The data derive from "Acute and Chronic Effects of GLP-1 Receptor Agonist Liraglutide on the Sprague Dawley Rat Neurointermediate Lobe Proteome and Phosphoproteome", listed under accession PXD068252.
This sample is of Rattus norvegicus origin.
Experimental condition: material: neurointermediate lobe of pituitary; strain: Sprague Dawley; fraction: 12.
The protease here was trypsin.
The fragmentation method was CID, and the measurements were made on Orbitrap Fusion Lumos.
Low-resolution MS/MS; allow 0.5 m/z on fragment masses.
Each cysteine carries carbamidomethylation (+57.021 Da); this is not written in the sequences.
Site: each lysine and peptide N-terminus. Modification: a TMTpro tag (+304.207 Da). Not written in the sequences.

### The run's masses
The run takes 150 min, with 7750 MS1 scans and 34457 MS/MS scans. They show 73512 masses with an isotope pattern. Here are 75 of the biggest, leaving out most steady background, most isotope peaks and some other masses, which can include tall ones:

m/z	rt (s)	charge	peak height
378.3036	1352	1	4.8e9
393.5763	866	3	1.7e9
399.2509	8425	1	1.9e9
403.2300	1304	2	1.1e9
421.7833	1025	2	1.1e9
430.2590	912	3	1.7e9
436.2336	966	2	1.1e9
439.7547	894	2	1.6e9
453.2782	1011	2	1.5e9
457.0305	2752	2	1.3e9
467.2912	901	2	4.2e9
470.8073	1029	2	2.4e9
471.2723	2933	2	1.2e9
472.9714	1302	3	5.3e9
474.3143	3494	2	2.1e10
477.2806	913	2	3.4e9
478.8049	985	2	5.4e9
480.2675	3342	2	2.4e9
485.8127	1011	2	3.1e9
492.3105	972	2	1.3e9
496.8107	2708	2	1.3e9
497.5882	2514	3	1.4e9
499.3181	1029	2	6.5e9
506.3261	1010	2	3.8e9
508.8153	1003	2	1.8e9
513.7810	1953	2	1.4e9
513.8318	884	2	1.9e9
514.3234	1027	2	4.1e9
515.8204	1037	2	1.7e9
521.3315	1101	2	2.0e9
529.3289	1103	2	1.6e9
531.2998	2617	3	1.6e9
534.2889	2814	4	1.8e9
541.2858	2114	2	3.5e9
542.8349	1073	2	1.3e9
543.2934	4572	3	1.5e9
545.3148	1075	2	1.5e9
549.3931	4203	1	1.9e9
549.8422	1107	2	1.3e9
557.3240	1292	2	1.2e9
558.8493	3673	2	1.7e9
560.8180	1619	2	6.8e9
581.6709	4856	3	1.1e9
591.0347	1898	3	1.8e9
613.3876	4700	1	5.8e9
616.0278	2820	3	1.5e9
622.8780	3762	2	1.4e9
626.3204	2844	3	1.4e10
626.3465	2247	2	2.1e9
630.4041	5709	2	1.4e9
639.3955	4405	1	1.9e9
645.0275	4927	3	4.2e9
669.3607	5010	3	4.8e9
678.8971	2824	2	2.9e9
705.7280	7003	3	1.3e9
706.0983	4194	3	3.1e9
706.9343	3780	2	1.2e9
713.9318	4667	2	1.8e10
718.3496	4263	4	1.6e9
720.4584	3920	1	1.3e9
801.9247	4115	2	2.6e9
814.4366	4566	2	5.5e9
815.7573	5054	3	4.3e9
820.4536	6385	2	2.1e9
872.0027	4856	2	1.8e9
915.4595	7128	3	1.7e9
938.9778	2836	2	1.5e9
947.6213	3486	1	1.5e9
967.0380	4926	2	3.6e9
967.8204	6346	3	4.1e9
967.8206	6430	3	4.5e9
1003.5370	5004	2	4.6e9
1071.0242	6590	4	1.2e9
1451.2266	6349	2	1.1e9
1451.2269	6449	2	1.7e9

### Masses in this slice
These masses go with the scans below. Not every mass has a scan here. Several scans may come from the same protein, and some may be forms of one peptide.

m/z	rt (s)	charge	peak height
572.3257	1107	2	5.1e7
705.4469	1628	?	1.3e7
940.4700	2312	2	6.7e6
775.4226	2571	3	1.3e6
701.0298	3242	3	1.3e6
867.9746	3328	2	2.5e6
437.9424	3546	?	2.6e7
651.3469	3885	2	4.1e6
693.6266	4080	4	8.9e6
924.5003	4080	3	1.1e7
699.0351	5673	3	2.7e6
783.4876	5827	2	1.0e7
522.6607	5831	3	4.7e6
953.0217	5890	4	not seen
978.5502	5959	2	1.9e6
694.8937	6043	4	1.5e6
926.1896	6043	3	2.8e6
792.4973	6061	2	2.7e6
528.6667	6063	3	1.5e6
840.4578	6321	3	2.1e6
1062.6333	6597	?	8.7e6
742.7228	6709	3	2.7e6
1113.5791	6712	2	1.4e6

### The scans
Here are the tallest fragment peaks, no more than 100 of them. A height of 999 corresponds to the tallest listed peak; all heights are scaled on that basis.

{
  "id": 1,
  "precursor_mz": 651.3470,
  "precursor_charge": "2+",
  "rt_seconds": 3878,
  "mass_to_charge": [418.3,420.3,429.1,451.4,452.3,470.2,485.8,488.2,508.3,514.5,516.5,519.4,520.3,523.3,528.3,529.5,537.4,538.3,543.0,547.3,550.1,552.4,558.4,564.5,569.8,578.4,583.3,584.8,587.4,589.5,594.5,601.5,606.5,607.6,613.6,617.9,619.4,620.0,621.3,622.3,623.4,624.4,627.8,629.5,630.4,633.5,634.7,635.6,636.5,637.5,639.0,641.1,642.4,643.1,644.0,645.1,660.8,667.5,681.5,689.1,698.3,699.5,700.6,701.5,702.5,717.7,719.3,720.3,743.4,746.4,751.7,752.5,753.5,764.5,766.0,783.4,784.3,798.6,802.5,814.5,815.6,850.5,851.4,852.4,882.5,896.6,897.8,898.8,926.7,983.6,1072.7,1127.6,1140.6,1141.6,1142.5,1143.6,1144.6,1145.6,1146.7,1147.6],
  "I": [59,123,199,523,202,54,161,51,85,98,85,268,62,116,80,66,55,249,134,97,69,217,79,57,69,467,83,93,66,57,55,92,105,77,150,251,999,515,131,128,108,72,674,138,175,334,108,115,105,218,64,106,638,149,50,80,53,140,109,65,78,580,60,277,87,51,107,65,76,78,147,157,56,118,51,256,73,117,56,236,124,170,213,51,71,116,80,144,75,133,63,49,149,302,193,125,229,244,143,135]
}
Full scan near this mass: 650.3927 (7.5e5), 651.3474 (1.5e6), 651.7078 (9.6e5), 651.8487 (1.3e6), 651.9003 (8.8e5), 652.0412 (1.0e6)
Interpretation: FMAEVGTSR
Est. probability: 90%
Explained peaks:
420.3,y4+
519.4,y5+
520.3,y5+ isotope
583.3,b2+
642.4,prec-H2O++
719.3,y7+
720.3,y7+ isotope
783.4,b4+
784.3,b4+ isotope
850.5,y8+
882.5,b5+
1127.6,b8+

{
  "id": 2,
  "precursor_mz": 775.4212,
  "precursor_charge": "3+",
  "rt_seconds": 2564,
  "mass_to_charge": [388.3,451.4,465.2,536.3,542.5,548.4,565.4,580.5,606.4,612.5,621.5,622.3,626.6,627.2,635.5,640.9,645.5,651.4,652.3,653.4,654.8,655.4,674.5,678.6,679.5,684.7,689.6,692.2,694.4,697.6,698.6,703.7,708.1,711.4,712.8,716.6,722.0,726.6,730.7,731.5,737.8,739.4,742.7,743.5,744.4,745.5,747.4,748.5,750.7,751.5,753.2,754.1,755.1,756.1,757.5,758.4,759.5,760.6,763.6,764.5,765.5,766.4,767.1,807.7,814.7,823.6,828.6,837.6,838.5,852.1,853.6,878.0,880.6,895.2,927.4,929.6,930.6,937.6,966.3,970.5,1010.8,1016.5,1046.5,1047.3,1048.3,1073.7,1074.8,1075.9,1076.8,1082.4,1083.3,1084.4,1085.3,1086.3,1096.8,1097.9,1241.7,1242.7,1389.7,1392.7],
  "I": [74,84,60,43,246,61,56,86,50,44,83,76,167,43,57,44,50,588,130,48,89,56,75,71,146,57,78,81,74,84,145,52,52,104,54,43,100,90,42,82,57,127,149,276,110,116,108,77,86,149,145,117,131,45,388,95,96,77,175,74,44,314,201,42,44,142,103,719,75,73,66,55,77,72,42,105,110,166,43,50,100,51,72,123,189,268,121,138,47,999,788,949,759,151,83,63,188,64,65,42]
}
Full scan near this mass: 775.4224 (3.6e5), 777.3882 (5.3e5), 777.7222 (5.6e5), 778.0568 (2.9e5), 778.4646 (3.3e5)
Interpretation: CADKPAGSYSGGNK
Est. probability: 99%
Explained peaks:
451.4,y1+
536.3,b2+
542.5,b4++
565.4,y2+
621.5,y10++
626.6,b6++
651.4,b3+
652.3,b3+ isotope
654.8,b7++
679.5,y4+
698.6,b8++
766.4,y5+
823.6,b10++
828.6,y11-H2O++
837.6,y11++
852.1,b11++
880.6,b12++
895.2,y12++
929.6,y6+
930.6,y13++
937.6,b13++
1016.5,y7+
1073.7,y8+
1074.8,y8+ isotope
1241.7,y10+
1242.7,y10+ isotope

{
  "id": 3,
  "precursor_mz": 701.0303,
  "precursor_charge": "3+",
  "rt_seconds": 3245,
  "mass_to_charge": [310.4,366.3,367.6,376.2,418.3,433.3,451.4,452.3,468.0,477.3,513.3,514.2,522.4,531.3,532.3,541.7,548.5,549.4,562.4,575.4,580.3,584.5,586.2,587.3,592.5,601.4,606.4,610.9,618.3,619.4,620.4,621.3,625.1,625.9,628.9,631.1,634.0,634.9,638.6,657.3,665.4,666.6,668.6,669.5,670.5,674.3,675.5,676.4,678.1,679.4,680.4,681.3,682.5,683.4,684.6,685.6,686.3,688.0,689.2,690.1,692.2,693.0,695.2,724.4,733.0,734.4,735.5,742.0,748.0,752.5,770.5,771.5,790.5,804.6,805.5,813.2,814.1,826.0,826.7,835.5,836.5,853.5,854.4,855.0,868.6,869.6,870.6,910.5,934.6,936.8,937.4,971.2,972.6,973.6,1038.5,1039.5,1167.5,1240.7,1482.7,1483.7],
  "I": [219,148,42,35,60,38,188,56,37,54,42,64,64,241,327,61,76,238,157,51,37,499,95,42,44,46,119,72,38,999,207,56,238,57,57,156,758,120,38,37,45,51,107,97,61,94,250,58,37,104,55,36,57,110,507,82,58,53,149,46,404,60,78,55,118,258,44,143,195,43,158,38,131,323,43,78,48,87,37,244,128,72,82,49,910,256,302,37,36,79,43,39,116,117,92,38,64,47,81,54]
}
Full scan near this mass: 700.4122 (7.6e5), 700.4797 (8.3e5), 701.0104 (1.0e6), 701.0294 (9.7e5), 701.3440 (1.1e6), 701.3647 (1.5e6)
Interpretation: ATDCTGQEVTDPAK
Est. probability: 99%
Explained peaks:
310.4,y3++
376.2,b1+
433.3,y1-H2O+
451.4,y1+
452.3,y1+ isotope
477.3,b2+
522.4,y2+
532.3,y7++
584.5,b8++
592.5,b3+
601.4,y3-H2O+
619.4,y3+
620.4,y3+ isotope
625.1,y9++ or b9-H2O++
634.0,b9++
675.5,y10++ or b10-H2O++
684.6,b10++
733.0,b11-H2O++
734.4,y4+ or b4-H2O+
742.0,b11++
752.5,b4+
790.5,b12++
826.0,b13++
835.5,y5+
836.5,y5+ isotope
853.5,b5+
854.4,y13-H2O++
910.5,b6+
934.6,y6+
1038.5,b7+
1039.5,b7+ isotope
1167.5,b8+
1482.7,b11+
1483.7,b11+ isotope

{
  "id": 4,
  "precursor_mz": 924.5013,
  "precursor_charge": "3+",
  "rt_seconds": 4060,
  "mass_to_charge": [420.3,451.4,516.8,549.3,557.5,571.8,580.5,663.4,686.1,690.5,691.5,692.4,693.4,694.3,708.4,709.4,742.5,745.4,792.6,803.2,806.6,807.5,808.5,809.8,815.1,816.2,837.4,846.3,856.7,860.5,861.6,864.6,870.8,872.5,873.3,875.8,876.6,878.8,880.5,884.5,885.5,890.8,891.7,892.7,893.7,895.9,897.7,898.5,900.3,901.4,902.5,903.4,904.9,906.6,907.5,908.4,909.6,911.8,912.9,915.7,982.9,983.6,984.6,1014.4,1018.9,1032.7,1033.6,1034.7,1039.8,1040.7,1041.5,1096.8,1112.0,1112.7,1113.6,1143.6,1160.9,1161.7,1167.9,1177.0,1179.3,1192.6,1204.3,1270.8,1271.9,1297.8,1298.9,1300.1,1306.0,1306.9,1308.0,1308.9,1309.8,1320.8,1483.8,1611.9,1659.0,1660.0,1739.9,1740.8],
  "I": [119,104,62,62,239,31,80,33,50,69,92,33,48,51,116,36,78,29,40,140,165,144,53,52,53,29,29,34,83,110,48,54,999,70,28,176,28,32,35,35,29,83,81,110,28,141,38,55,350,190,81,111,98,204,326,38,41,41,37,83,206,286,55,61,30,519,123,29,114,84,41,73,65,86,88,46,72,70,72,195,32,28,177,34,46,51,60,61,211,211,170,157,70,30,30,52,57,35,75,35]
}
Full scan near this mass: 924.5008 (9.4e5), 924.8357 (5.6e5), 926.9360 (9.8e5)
Interpretation: DEPVRPDQELQQPQVQEK
Est. probability: 99%
Explained peaks:
420.3,b1+
451.4,y1+
549.3,b2+
557.5,b7++
580.5,y2+
686.1,b9++
690.5,y3-H2O+
691.5,y3-NH3+
692.4,y3-NH3+ isotope
708.4,y3+
709.4,y3+ isotope
742.5,b10++
745.4,b4+
806.6,b11++
870.8,b12++
884.5,b5-NH3+
982.9,b14++
1032.7,y6+ or b15++
1096.8,b16++
1113.6,b7+
1143.6,y7-NH3+
1177.0,y17++
1270.8,y8-H2O+
1483.8,b10+
1611.9,b11+
1659.0,y11+
1660.0,y11+ isotope
1739.9,b12+
1740.8,b12+ isotope

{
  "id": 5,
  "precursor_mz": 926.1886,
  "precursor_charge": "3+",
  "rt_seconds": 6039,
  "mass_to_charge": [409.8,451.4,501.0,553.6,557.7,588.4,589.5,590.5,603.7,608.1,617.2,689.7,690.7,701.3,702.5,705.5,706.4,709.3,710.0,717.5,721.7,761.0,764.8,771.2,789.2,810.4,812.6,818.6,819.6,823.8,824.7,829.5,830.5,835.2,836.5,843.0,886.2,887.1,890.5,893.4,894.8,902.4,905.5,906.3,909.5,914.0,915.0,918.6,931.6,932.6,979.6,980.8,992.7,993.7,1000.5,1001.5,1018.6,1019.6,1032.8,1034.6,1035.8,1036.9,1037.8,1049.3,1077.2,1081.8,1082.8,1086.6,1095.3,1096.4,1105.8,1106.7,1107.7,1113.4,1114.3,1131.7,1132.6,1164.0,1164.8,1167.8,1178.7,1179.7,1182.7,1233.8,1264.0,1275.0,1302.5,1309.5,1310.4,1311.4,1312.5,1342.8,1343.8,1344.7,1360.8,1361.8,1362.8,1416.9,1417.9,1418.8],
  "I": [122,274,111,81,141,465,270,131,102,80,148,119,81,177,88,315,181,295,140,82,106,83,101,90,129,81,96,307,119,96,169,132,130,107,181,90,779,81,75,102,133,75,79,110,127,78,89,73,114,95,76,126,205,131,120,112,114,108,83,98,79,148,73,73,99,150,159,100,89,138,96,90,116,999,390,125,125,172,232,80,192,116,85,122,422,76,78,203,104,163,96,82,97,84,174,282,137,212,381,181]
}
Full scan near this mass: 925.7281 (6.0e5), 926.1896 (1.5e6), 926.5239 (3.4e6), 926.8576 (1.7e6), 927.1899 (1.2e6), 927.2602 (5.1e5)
Interpretation: GNNDILSITQPDVIYQIHK
Est. probability: 99%
Explained peaks:
451.4,y1+
553.6,y6++
588.4,y2+
608.1,b9-H2O++
705.5,b4+
706.4,b4+ isotope
709.3,y9++
812.6,y4-NH3+
818.6,b5+
819.6,b5+ isotope
823.8,y11++
829.5,y4+
836.5,b13++
931.6,b6+
992.7,y5+
993.7,y5+ isotope
1018.6,b7+
1036.9,y15++
1095.3,b17++
1105.8,y6+
1131.7,b8+
1164.0,b18++
1342.8,b10-H2O+
1360.8,b10+
1416.9,y9+

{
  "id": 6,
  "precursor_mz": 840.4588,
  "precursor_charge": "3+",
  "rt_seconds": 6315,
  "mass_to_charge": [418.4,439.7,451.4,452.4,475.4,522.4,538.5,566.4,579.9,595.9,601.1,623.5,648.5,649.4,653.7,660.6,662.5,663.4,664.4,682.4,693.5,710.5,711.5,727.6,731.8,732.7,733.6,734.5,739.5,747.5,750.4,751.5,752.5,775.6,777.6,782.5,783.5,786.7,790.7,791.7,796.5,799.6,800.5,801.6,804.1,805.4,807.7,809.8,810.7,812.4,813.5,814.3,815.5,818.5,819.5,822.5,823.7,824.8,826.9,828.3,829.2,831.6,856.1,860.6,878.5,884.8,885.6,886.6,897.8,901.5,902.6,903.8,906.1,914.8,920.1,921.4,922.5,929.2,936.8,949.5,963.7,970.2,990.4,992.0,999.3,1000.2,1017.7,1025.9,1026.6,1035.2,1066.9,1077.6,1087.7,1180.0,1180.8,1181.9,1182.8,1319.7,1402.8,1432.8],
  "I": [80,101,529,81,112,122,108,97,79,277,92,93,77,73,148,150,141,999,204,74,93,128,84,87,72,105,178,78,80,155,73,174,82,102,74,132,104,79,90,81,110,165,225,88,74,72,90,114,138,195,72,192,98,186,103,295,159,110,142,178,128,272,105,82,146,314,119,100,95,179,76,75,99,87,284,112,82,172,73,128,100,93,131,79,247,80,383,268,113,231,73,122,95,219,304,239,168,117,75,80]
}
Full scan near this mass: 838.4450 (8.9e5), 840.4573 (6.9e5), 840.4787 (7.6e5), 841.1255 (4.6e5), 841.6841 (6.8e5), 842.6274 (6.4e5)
Interpretation: TNQVMAQIELWTHPDK
Est. probability: 99%
Explained peaks:
451.4,y1+
452.4,y1+ isotope
566.4,y2+
595.9,b8++
648.5,b3+
660.6,b9++
663.4,y3+
664.4,y3+ isotope
747.5,b4+
782.5,y4-H2O+
800.5,y4+
801.6,y4+ isotope
860.6,b12++ or b5-H2O+
878.5,b5+
901.5,y5+
902.6,y5+ isotope
929.2,b13++
936.8,y13++
949.5,b6+
1035.2,b15++
1077.6,b7+
1087.7,y6+
1319.7,b9+
1432.8,b10+

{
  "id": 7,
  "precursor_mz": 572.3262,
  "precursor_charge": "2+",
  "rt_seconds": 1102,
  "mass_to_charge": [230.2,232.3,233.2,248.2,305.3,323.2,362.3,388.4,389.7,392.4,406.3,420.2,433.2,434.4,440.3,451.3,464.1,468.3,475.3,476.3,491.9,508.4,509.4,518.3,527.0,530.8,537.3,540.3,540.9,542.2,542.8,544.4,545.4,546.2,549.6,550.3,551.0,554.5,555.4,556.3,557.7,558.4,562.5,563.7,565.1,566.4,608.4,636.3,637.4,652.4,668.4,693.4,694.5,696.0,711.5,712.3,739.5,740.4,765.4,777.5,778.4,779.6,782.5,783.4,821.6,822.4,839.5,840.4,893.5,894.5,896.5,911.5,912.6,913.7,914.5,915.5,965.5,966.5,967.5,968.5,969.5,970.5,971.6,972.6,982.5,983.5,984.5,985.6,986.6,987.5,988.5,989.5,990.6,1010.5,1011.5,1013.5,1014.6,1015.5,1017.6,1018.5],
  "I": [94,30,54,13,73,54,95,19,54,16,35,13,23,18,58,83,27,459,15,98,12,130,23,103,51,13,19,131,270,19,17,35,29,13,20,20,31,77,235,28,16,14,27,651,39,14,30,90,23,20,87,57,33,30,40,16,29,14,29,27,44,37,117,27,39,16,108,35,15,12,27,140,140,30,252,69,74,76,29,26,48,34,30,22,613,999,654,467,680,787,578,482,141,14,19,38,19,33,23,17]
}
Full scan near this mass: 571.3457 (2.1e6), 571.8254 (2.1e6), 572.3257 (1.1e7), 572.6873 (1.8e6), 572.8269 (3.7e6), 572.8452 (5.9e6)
Interpretation: unknown

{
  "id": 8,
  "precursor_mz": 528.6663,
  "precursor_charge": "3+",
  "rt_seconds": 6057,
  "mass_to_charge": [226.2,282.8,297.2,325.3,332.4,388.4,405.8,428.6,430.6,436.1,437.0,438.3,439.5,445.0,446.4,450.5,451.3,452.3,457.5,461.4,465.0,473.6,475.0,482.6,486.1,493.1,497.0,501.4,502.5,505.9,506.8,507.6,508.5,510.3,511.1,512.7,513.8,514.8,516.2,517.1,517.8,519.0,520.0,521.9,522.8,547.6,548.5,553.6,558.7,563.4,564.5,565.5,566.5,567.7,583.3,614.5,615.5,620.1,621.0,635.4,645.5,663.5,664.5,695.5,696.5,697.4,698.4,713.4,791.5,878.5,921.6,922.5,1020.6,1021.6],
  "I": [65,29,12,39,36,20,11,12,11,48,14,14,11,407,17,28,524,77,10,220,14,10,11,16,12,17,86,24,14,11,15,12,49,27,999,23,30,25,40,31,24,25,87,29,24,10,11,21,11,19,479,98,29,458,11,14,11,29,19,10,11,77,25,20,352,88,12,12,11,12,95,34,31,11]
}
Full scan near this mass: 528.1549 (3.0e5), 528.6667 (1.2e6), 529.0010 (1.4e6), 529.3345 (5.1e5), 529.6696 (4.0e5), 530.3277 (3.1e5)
Interpretation: MFLPQVIK
Est. probability: 99%
Explained peaks:
226.2,y1++
282.8,y2++
332.4,y3++
445.0,y5++
451.3,y1+
461.4,b5++
501.4,y6++
511.1,b6++
564.5,y2+
565.5,y2+ isotope
567.7,b7++
663.5,y3+
664.5,y3+ isotope
696.5,b3+
697.4,b3+ isotope
921.6,b5+
922.5,b5+ isotope
1020.6,b6+
1021.6,b6+ isotope

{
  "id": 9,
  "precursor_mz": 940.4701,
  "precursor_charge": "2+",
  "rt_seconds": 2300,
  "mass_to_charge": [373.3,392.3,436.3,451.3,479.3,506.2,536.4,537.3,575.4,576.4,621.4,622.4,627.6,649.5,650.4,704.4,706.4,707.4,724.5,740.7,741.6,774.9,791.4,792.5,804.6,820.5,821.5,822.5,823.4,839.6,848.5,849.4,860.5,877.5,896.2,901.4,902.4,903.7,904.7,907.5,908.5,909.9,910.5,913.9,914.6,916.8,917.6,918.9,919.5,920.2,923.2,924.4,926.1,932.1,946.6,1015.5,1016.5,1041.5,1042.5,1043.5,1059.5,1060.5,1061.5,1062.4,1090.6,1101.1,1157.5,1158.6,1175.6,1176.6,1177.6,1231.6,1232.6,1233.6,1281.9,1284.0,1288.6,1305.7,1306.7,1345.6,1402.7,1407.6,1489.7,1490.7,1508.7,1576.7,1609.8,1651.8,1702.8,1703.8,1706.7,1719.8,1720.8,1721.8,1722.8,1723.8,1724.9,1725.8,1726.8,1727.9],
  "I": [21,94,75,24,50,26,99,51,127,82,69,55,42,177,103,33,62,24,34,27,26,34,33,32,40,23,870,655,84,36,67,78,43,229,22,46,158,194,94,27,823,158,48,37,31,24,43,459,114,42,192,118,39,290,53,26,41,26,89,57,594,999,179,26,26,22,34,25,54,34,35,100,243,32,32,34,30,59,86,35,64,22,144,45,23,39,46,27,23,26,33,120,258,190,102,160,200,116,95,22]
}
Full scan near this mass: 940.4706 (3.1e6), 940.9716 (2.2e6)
Interpretation: SSGIGDNPGSETTTPR
Est. probability: 99%
Explained peaks:
373.3,y3+
392.3,b1+
451.3,a2+
479.3,b2+
536.4,b3+
575.4,y5+
621.4,a4+
649.5,b4+
704.4,y6+
706.4,b5+
707.4,b5+ isotope
791.4,y7+
821.5,b6+
848.5,y8+
907.5,a7+
917.6,b7-H2O+
1015.5,b8-NH3+
1041.5,y10-H2O+
1042.5,y10-NH3+
1043.5,y10-NH3+ isotope
1059.5,y10+
1157.5,y11-NH3+
1231.6,y12+
1288.6,b11-NH3+
1305.7,b11+
1489.7,b13-H2O+

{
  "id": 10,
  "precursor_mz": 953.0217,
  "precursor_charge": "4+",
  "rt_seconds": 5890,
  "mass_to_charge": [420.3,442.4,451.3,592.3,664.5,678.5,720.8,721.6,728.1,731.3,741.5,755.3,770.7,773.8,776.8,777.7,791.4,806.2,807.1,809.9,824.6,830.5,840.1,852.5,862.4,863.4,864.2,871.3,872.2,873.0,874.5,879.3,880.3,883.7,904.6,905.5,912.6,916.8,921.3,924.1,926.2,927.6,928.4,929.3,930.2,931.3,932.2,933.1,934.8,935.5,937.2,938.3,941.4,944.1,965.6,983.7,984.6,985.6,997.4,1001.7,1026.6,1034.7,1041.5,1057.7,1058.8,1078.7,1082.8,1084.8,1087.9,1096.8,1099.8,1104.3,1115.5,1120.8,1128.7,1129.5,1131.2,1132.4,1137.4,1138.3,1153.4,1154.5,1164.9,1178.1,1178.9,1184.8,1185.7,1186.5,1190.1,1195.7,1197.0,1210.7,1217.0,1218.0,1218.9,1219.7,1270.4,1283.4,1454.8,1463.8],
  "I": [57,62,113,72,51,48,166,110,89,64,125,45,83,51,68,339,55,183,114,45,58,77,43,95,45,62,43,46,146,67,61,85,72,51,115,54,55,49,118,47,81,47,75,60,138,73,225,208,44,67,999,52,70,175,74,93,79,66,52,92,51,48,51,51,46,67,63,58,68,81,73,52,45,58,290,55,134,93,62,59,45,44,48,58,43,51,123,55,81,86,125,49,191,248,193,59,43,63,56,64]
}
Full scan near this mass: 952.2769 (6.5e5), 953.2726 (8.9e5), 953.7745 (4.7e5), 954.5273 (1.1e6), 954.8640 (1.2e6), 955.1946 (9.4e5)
Interpretation: DKPAYSGLLGFEDNFSSM(+15.99)NLDKK
Est. probability: 99%
Explained peaks:
420.3,b1+
451.3,y1+
720.8,b8++
777.7,b9++
806.2,b10++
824.6,a2+
852.5,b2+
879.3,b11++
883.7,y2+
904.6,y10++
944.1,b12++
1001.7,b13++
1026.6,y12++
1128.7,y14++
1463.8,b21++

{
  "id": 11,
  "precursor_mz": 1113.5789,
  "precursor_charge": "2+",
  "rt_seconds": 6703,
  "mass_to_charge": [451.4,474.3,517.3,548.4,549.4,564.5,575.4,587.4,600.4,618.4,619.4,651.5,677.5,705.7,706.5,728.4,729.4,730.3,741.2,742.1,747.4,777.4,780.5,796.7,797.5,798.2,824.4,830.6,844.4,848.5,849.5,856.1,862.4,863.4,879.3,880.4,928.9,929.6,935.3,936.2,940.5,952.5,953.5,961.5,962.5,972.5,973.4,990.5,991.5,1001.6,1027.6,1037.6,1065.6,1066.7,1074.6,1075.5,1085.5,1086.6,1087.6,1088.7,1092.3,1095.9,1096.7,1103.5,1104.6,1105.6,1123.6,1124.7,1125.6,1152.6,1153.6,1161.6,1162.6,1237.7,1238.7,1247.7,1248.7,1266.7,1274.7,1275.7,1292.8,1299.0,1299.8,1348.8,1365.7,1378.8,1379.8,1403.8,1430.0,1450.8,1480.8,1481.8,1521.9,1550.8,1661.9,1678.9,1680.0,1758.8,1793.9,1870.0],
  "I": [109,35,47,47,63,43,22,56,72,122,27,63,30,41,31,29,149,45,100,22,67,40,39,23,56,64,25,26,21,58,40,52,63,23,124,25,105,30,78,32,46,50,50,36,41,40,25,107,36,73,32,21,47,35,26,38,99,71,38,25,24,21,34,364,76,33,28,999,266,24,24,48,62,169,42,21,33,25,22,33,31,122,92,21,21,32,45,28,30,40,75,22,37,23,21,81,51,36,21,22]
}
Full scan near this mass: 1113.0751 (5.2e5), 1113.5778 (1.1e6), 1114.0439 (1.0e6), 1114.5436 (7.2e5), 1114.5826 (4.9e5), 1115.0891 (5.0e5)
Interpretation: EDQFQLSLLAAMGNTQR
Est. probability: 90%
Explained peaks:
549.4,b2+
575.4,y5+
677.5,b3+
777.4,y7+
824.4,b4+
848.5,y8+
849.5,y8+ isotope
935.3,b5-NH3+
936.2,b5-NH3+ isotope
952.5,b5+
961.5,y9+
1037.6,a6+
1065.6,b6+
1066.7,b6+ isotope
1074.6,y10+
1124.7,a7+
1152.6,b7+
1161.6,y11+
1237.7,a8+
1247.7,b8-H2O+
1248.7,b8-NH3+
1274.7,y12+
1378.8,b9+

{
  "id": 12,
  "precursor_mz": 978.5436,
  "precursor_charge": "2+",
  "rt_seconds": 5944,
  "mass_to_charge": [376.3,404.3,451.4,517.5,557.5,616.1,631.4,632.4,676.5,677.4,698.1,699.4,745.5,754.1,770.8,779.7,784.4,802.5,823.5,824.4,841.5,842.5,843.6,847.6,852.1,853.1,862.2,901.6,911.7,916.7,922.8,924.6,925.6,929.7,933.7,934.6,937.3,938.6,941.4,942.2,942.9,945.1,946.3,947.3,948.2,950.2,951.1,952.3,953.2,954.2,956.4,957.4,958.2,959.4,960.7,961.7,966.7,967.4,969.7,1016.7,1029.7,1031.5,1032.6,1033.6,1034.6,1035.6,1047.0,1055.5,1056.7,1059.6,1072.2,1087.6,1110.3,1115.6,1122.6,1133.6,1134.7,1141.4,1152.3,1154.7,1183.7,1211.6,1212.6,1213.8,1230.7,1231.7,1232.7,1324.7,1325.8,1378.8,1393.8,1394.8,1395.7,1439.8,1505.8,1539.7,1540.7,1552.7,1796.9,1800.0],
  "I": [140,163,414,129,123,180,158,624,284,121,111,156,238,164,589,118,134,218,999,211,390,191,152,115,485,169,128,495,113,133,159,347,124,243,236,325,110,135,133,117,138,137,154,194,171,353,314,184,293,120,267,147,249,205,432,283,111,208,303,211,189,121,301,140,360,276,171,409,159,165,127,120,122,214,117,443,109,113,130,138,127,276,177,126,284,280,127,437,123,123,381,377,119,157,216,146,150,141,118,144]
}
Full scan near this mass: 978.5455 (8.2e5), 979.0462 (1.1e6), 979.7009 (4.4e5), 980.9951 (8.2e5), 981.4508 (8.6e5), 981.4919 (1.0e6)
Interpretation: VIDLGVMTPCDK
Est. probability: 99%
Explained peaks:
376.3,a1+
404.3,b1+
451.4,y1+
517.5,b2+
632.4,b3+
745.5,b4+
802.5,b5+
823.5,y4+
824.4,y4+ isotope
901.6,b6+
924.6,y5+
925.6,y5+ isotope
969.7,prec-H2O++
1032.6,b7+
1033.6,b7+ isotope
1055.5,y6+
1056.7,y6+ isotope
1115.6,b8-H2O+
1133.6,b8+
1134.7,b8+ isotope
1154.7,y7+
1211.6,y8+
1212.6,y8+ isotope
1230.7,b9+
1324.7,y9+
1325.8,y9+ isotope
1439.8,y10+
1505.8,b11+
1552.7,y11+

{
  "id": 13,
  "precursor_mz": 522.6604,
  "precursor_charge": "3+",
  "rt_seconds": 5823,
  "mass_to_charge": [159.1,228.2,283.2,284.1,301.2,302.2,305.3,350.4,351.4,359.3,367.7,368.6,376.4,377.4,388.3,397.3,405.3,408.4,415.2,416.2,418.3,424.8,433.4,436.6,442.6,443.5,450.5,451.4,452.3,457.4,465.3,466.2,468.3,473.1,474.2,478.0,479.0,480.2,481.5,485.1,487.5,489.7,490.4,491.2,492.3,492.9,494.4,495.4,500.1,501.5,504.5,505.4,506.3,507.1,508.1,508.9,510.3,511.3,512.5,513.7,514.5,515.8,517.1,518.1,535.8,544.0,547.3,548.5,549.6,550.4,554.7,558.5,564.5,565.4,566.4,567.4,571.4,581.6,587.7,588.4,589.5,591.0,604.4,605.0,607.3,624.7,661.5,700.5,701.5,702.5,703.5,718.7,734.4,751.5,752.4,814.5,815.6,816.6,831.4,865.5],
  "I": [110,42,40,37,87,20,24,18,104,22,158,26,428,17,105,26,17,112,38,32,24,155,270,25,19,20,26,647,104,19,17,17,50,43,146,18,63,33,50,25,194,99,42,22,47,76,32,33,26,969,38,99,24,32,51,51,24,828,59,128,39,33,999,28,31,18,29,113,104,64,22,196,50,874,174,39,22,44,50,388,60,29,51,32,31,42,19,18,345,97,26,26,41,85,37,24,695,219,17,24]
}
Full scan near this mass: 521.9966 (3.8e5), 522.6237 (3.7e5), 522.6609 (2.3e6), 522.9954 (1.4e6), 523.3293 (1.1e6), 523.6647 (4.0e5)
Interpretation: LAVLNWNK
Est. probability: 99%
Explained peaks:
159.1,immonium W
351.4,b4++
376.4,y3++
408.4,b5++
418.3,b1+
433.4,y4++
451.4,y1+
452.3,y1+ isotope
489.7,y5++
501.5,b6++
517.1,prec-H2O+++
548.5,y2-NH3+
558.5,b7++
565.4,y2+
566.4,y2+ isotope
588.4,b3+
589.5,b3+ isotope
701.5,b4+
702.5,b4+ isotope
734.4,y3-NH3+
751.5,y3+
752.4,y3+ isotope
815.6,b5+
816.6,b5+ isotope
865.5,y4+

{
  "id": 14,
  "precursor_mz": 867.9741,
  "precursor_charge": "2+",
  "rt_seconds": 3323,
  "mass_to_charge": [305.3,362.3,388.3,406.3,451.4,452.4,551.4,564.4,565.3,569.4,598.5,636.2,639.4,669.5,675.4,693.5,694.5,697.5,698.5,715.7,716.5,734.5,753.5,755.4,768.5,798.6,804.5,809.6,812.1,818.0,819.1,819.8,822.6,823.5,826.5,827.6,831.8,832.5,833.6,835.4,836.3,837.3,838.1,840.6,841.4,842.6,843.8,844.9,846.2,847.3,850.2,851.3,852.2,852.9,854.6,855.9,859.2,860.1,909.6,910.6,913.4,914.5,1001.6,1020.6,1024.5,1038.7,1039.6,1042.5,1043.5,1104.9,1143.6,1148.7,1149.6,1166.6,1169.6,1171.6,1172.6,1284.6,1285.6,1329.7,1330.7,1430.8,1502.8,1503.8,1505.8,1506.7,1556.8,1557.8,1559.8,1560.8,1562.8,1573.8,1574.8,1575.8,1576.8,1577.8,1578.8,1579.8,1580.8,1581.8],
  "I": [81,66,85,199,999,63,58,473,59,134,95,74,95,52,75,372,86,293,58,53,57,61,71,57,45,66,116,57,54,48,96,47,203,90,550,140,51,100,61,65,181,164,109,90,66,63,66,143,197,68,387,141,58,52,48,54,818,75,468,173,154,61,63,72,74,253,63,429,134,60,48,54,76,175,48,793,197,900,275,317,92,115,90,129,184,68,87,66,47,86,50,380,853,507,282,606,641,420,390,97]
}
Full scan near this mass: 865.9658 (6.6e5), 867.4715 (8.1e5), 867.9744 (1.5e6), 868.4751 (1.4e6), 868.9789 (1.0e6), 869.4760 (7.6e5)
Interpretation: TYQESEEIK
Est. probability: 99%
Explained peaks:
406.3,b1+
451.4,y1+
452.4,y1+ isotope
551.4,b2-H2O+
564.4,y2+
565.3,y2+ isotope
569.4,b2+
669.5,a3+
675.4,y3-H2O+
693.5,y3+
694.5,y3+ isotope
697.5,b3+
698.5,b3+ isotope
804.5,y4-H2O+
822.6,y4+
823.5,y4+ isotope
826.5,b4+
827.6,b4+ isotope
859.2,prec-H2O++
909.6,y5+
910.6,y5+ isotope
913.4,b5+
914.5,b5+ isotope
1020.6,y6-H2O+
1024.5,b6-H2O+
1038.7,y6+
1039.6,y6+ isotope
1042.5,b6+
1043.5,b6+ isotope
1143.6,a7+
1148.7,y7-H2O+
1149.6,y7-NH3+
1166.6,y7+
1171.6,b7+
1172.6,b7+ isotope
1284.6,b8+
1285.6,b8+ isotope
1329.7,y8+
1330.7,y8+ isotope

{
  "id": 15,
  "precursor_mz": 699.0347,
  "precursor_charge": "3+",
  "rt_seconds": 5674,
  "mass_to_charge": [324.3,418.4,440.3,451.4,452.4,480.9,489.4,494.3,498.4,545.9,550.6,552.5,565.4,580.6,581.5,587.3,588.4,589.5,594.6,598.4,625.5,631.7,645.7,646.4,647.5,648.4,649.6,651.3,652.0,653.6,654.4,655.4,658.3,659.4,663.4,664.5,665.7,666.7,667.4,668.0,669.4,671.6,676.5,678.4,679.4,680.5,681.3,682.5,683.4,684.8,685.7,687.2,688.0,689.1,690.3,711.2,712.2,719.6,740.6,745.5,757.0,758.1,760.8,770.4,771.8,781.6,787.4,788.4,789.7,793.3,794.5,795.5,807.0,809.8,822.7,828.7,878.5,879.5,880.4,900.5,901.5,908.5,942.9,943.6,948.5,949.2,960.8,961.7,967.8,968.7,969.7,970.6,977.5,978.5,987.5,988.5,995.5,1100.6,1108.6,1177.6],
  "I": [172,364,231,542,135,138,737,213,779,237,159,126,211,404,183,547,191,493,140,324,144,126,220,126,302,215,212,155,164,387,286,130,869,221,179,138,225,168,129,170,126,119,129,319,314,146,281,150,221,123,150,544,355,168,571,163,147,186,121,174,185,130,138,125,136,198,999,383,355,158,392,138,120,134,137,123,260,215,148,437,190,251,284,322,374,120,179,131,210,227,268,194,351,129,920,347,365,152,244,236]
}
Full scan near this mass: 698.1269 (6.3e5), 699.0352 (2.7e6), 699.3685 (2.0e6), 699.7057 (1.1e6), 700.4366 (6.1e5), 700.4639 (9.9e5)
Interpretation: IFNDNSLSIEAFQHR
Est. probability: 99%
Explained peaks:
418.4,b1+
440.3,y3+
494.3,y8++
565.4,b2+
587.3,y4+
588.4,y4+ isotope
589.5,b8-H2O++
594.6,y10++
598.4,b8++
651.3,y11++
658.3,y5+
659.4,y5+ isotope
719.6,b10++
770.4,y6-NH3+
787.4,y6+
788.4,y6+ isotope
794.5,b4+
795.5,b4+ isotope
828.7,b12++
900.5,y7+
901.5,y7+ isotope
908.5,b5+
977.5,b6-H2O+
987.5,y8+
988.5,y8+ isotope
995.5,b6+
1100.6,y9+
1108.6,b7+
1177.6,b8-H2O+

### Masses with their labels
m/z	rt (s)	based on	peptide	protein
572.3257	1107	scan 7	unknown	-
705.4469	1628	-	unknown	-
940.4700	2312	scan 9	SSGIGDNPGSETTTPR	Lrba
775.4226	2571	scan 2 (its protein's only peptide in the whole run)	CADKPAGSYSGGNK	Abca2 (rests on one peptide)
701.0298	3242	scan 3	ATDCTGQEVTDPAK	Ahsg
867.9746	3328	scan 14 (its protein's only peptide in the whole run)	TYQESEEIK	Ccdc186 (rests on one peptide)
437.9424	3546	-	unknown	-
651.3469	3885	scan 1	FMAEVGTSR	Stat6
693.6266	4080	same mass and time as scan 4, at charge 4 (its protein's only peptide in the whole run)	DEPVRPDQELQQPQVQEK	Tp53bp1 (rests on one peptide)
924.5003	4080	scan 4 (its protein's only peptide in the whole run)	DEPVRPDQELQQPQVQEK	Tp53bp1 (rests on one peptide)
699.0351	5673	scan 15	IFNDNSLSIEAFQHR	Stat6
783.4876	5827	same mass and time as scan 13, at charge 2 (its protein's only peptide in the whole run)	LAVLNWNK	Sat2 (rests on one peptide)
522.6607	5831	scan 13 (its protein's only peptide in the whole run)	LAVLNWNK	Sat2 (rests on one peptide)
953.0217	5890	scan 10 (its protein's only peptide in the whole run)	DKPAYSGLLGFEDNFSSM(+15.99)NLDKK	Ocrl (rests on one peptide)
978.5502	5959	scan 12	VIDLGVMTPCDK	Mtr
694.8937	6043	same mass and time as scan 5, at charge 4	GNNDILSITQPDVIYQIHK	Mtr
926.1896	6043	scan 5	GNNDILSITQPDVIYQIHK	Mtr
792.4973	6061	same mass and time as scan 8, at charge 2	MFLPQVIK	Mtr
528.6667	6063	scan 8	MFLPQVIK	Mtr
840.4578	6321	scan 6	TNQVMAQIELWTHPDK	Ahcy
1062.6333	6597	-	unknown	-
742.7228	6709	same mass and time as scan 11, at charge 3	EDQFQLSLLAAMGNTQR	Copb1
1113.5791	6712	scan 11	EDQFQLSLLAAMGNTQR	Copb1

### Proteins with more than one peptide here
- Scans 1 and 15: 2 peptides of Signal transducer and activator of transcription (Stat6, A0ABK0M257). These scans cover residues 492-500 and 514-528 of its 874 residues.
- Scans 5, 8 and 12: 3 peptides of Methionine synthase (Mtr, Q9Z2Q4). These scans cover residues 52-70, 716-723 and 791-802 of its 1253 residues.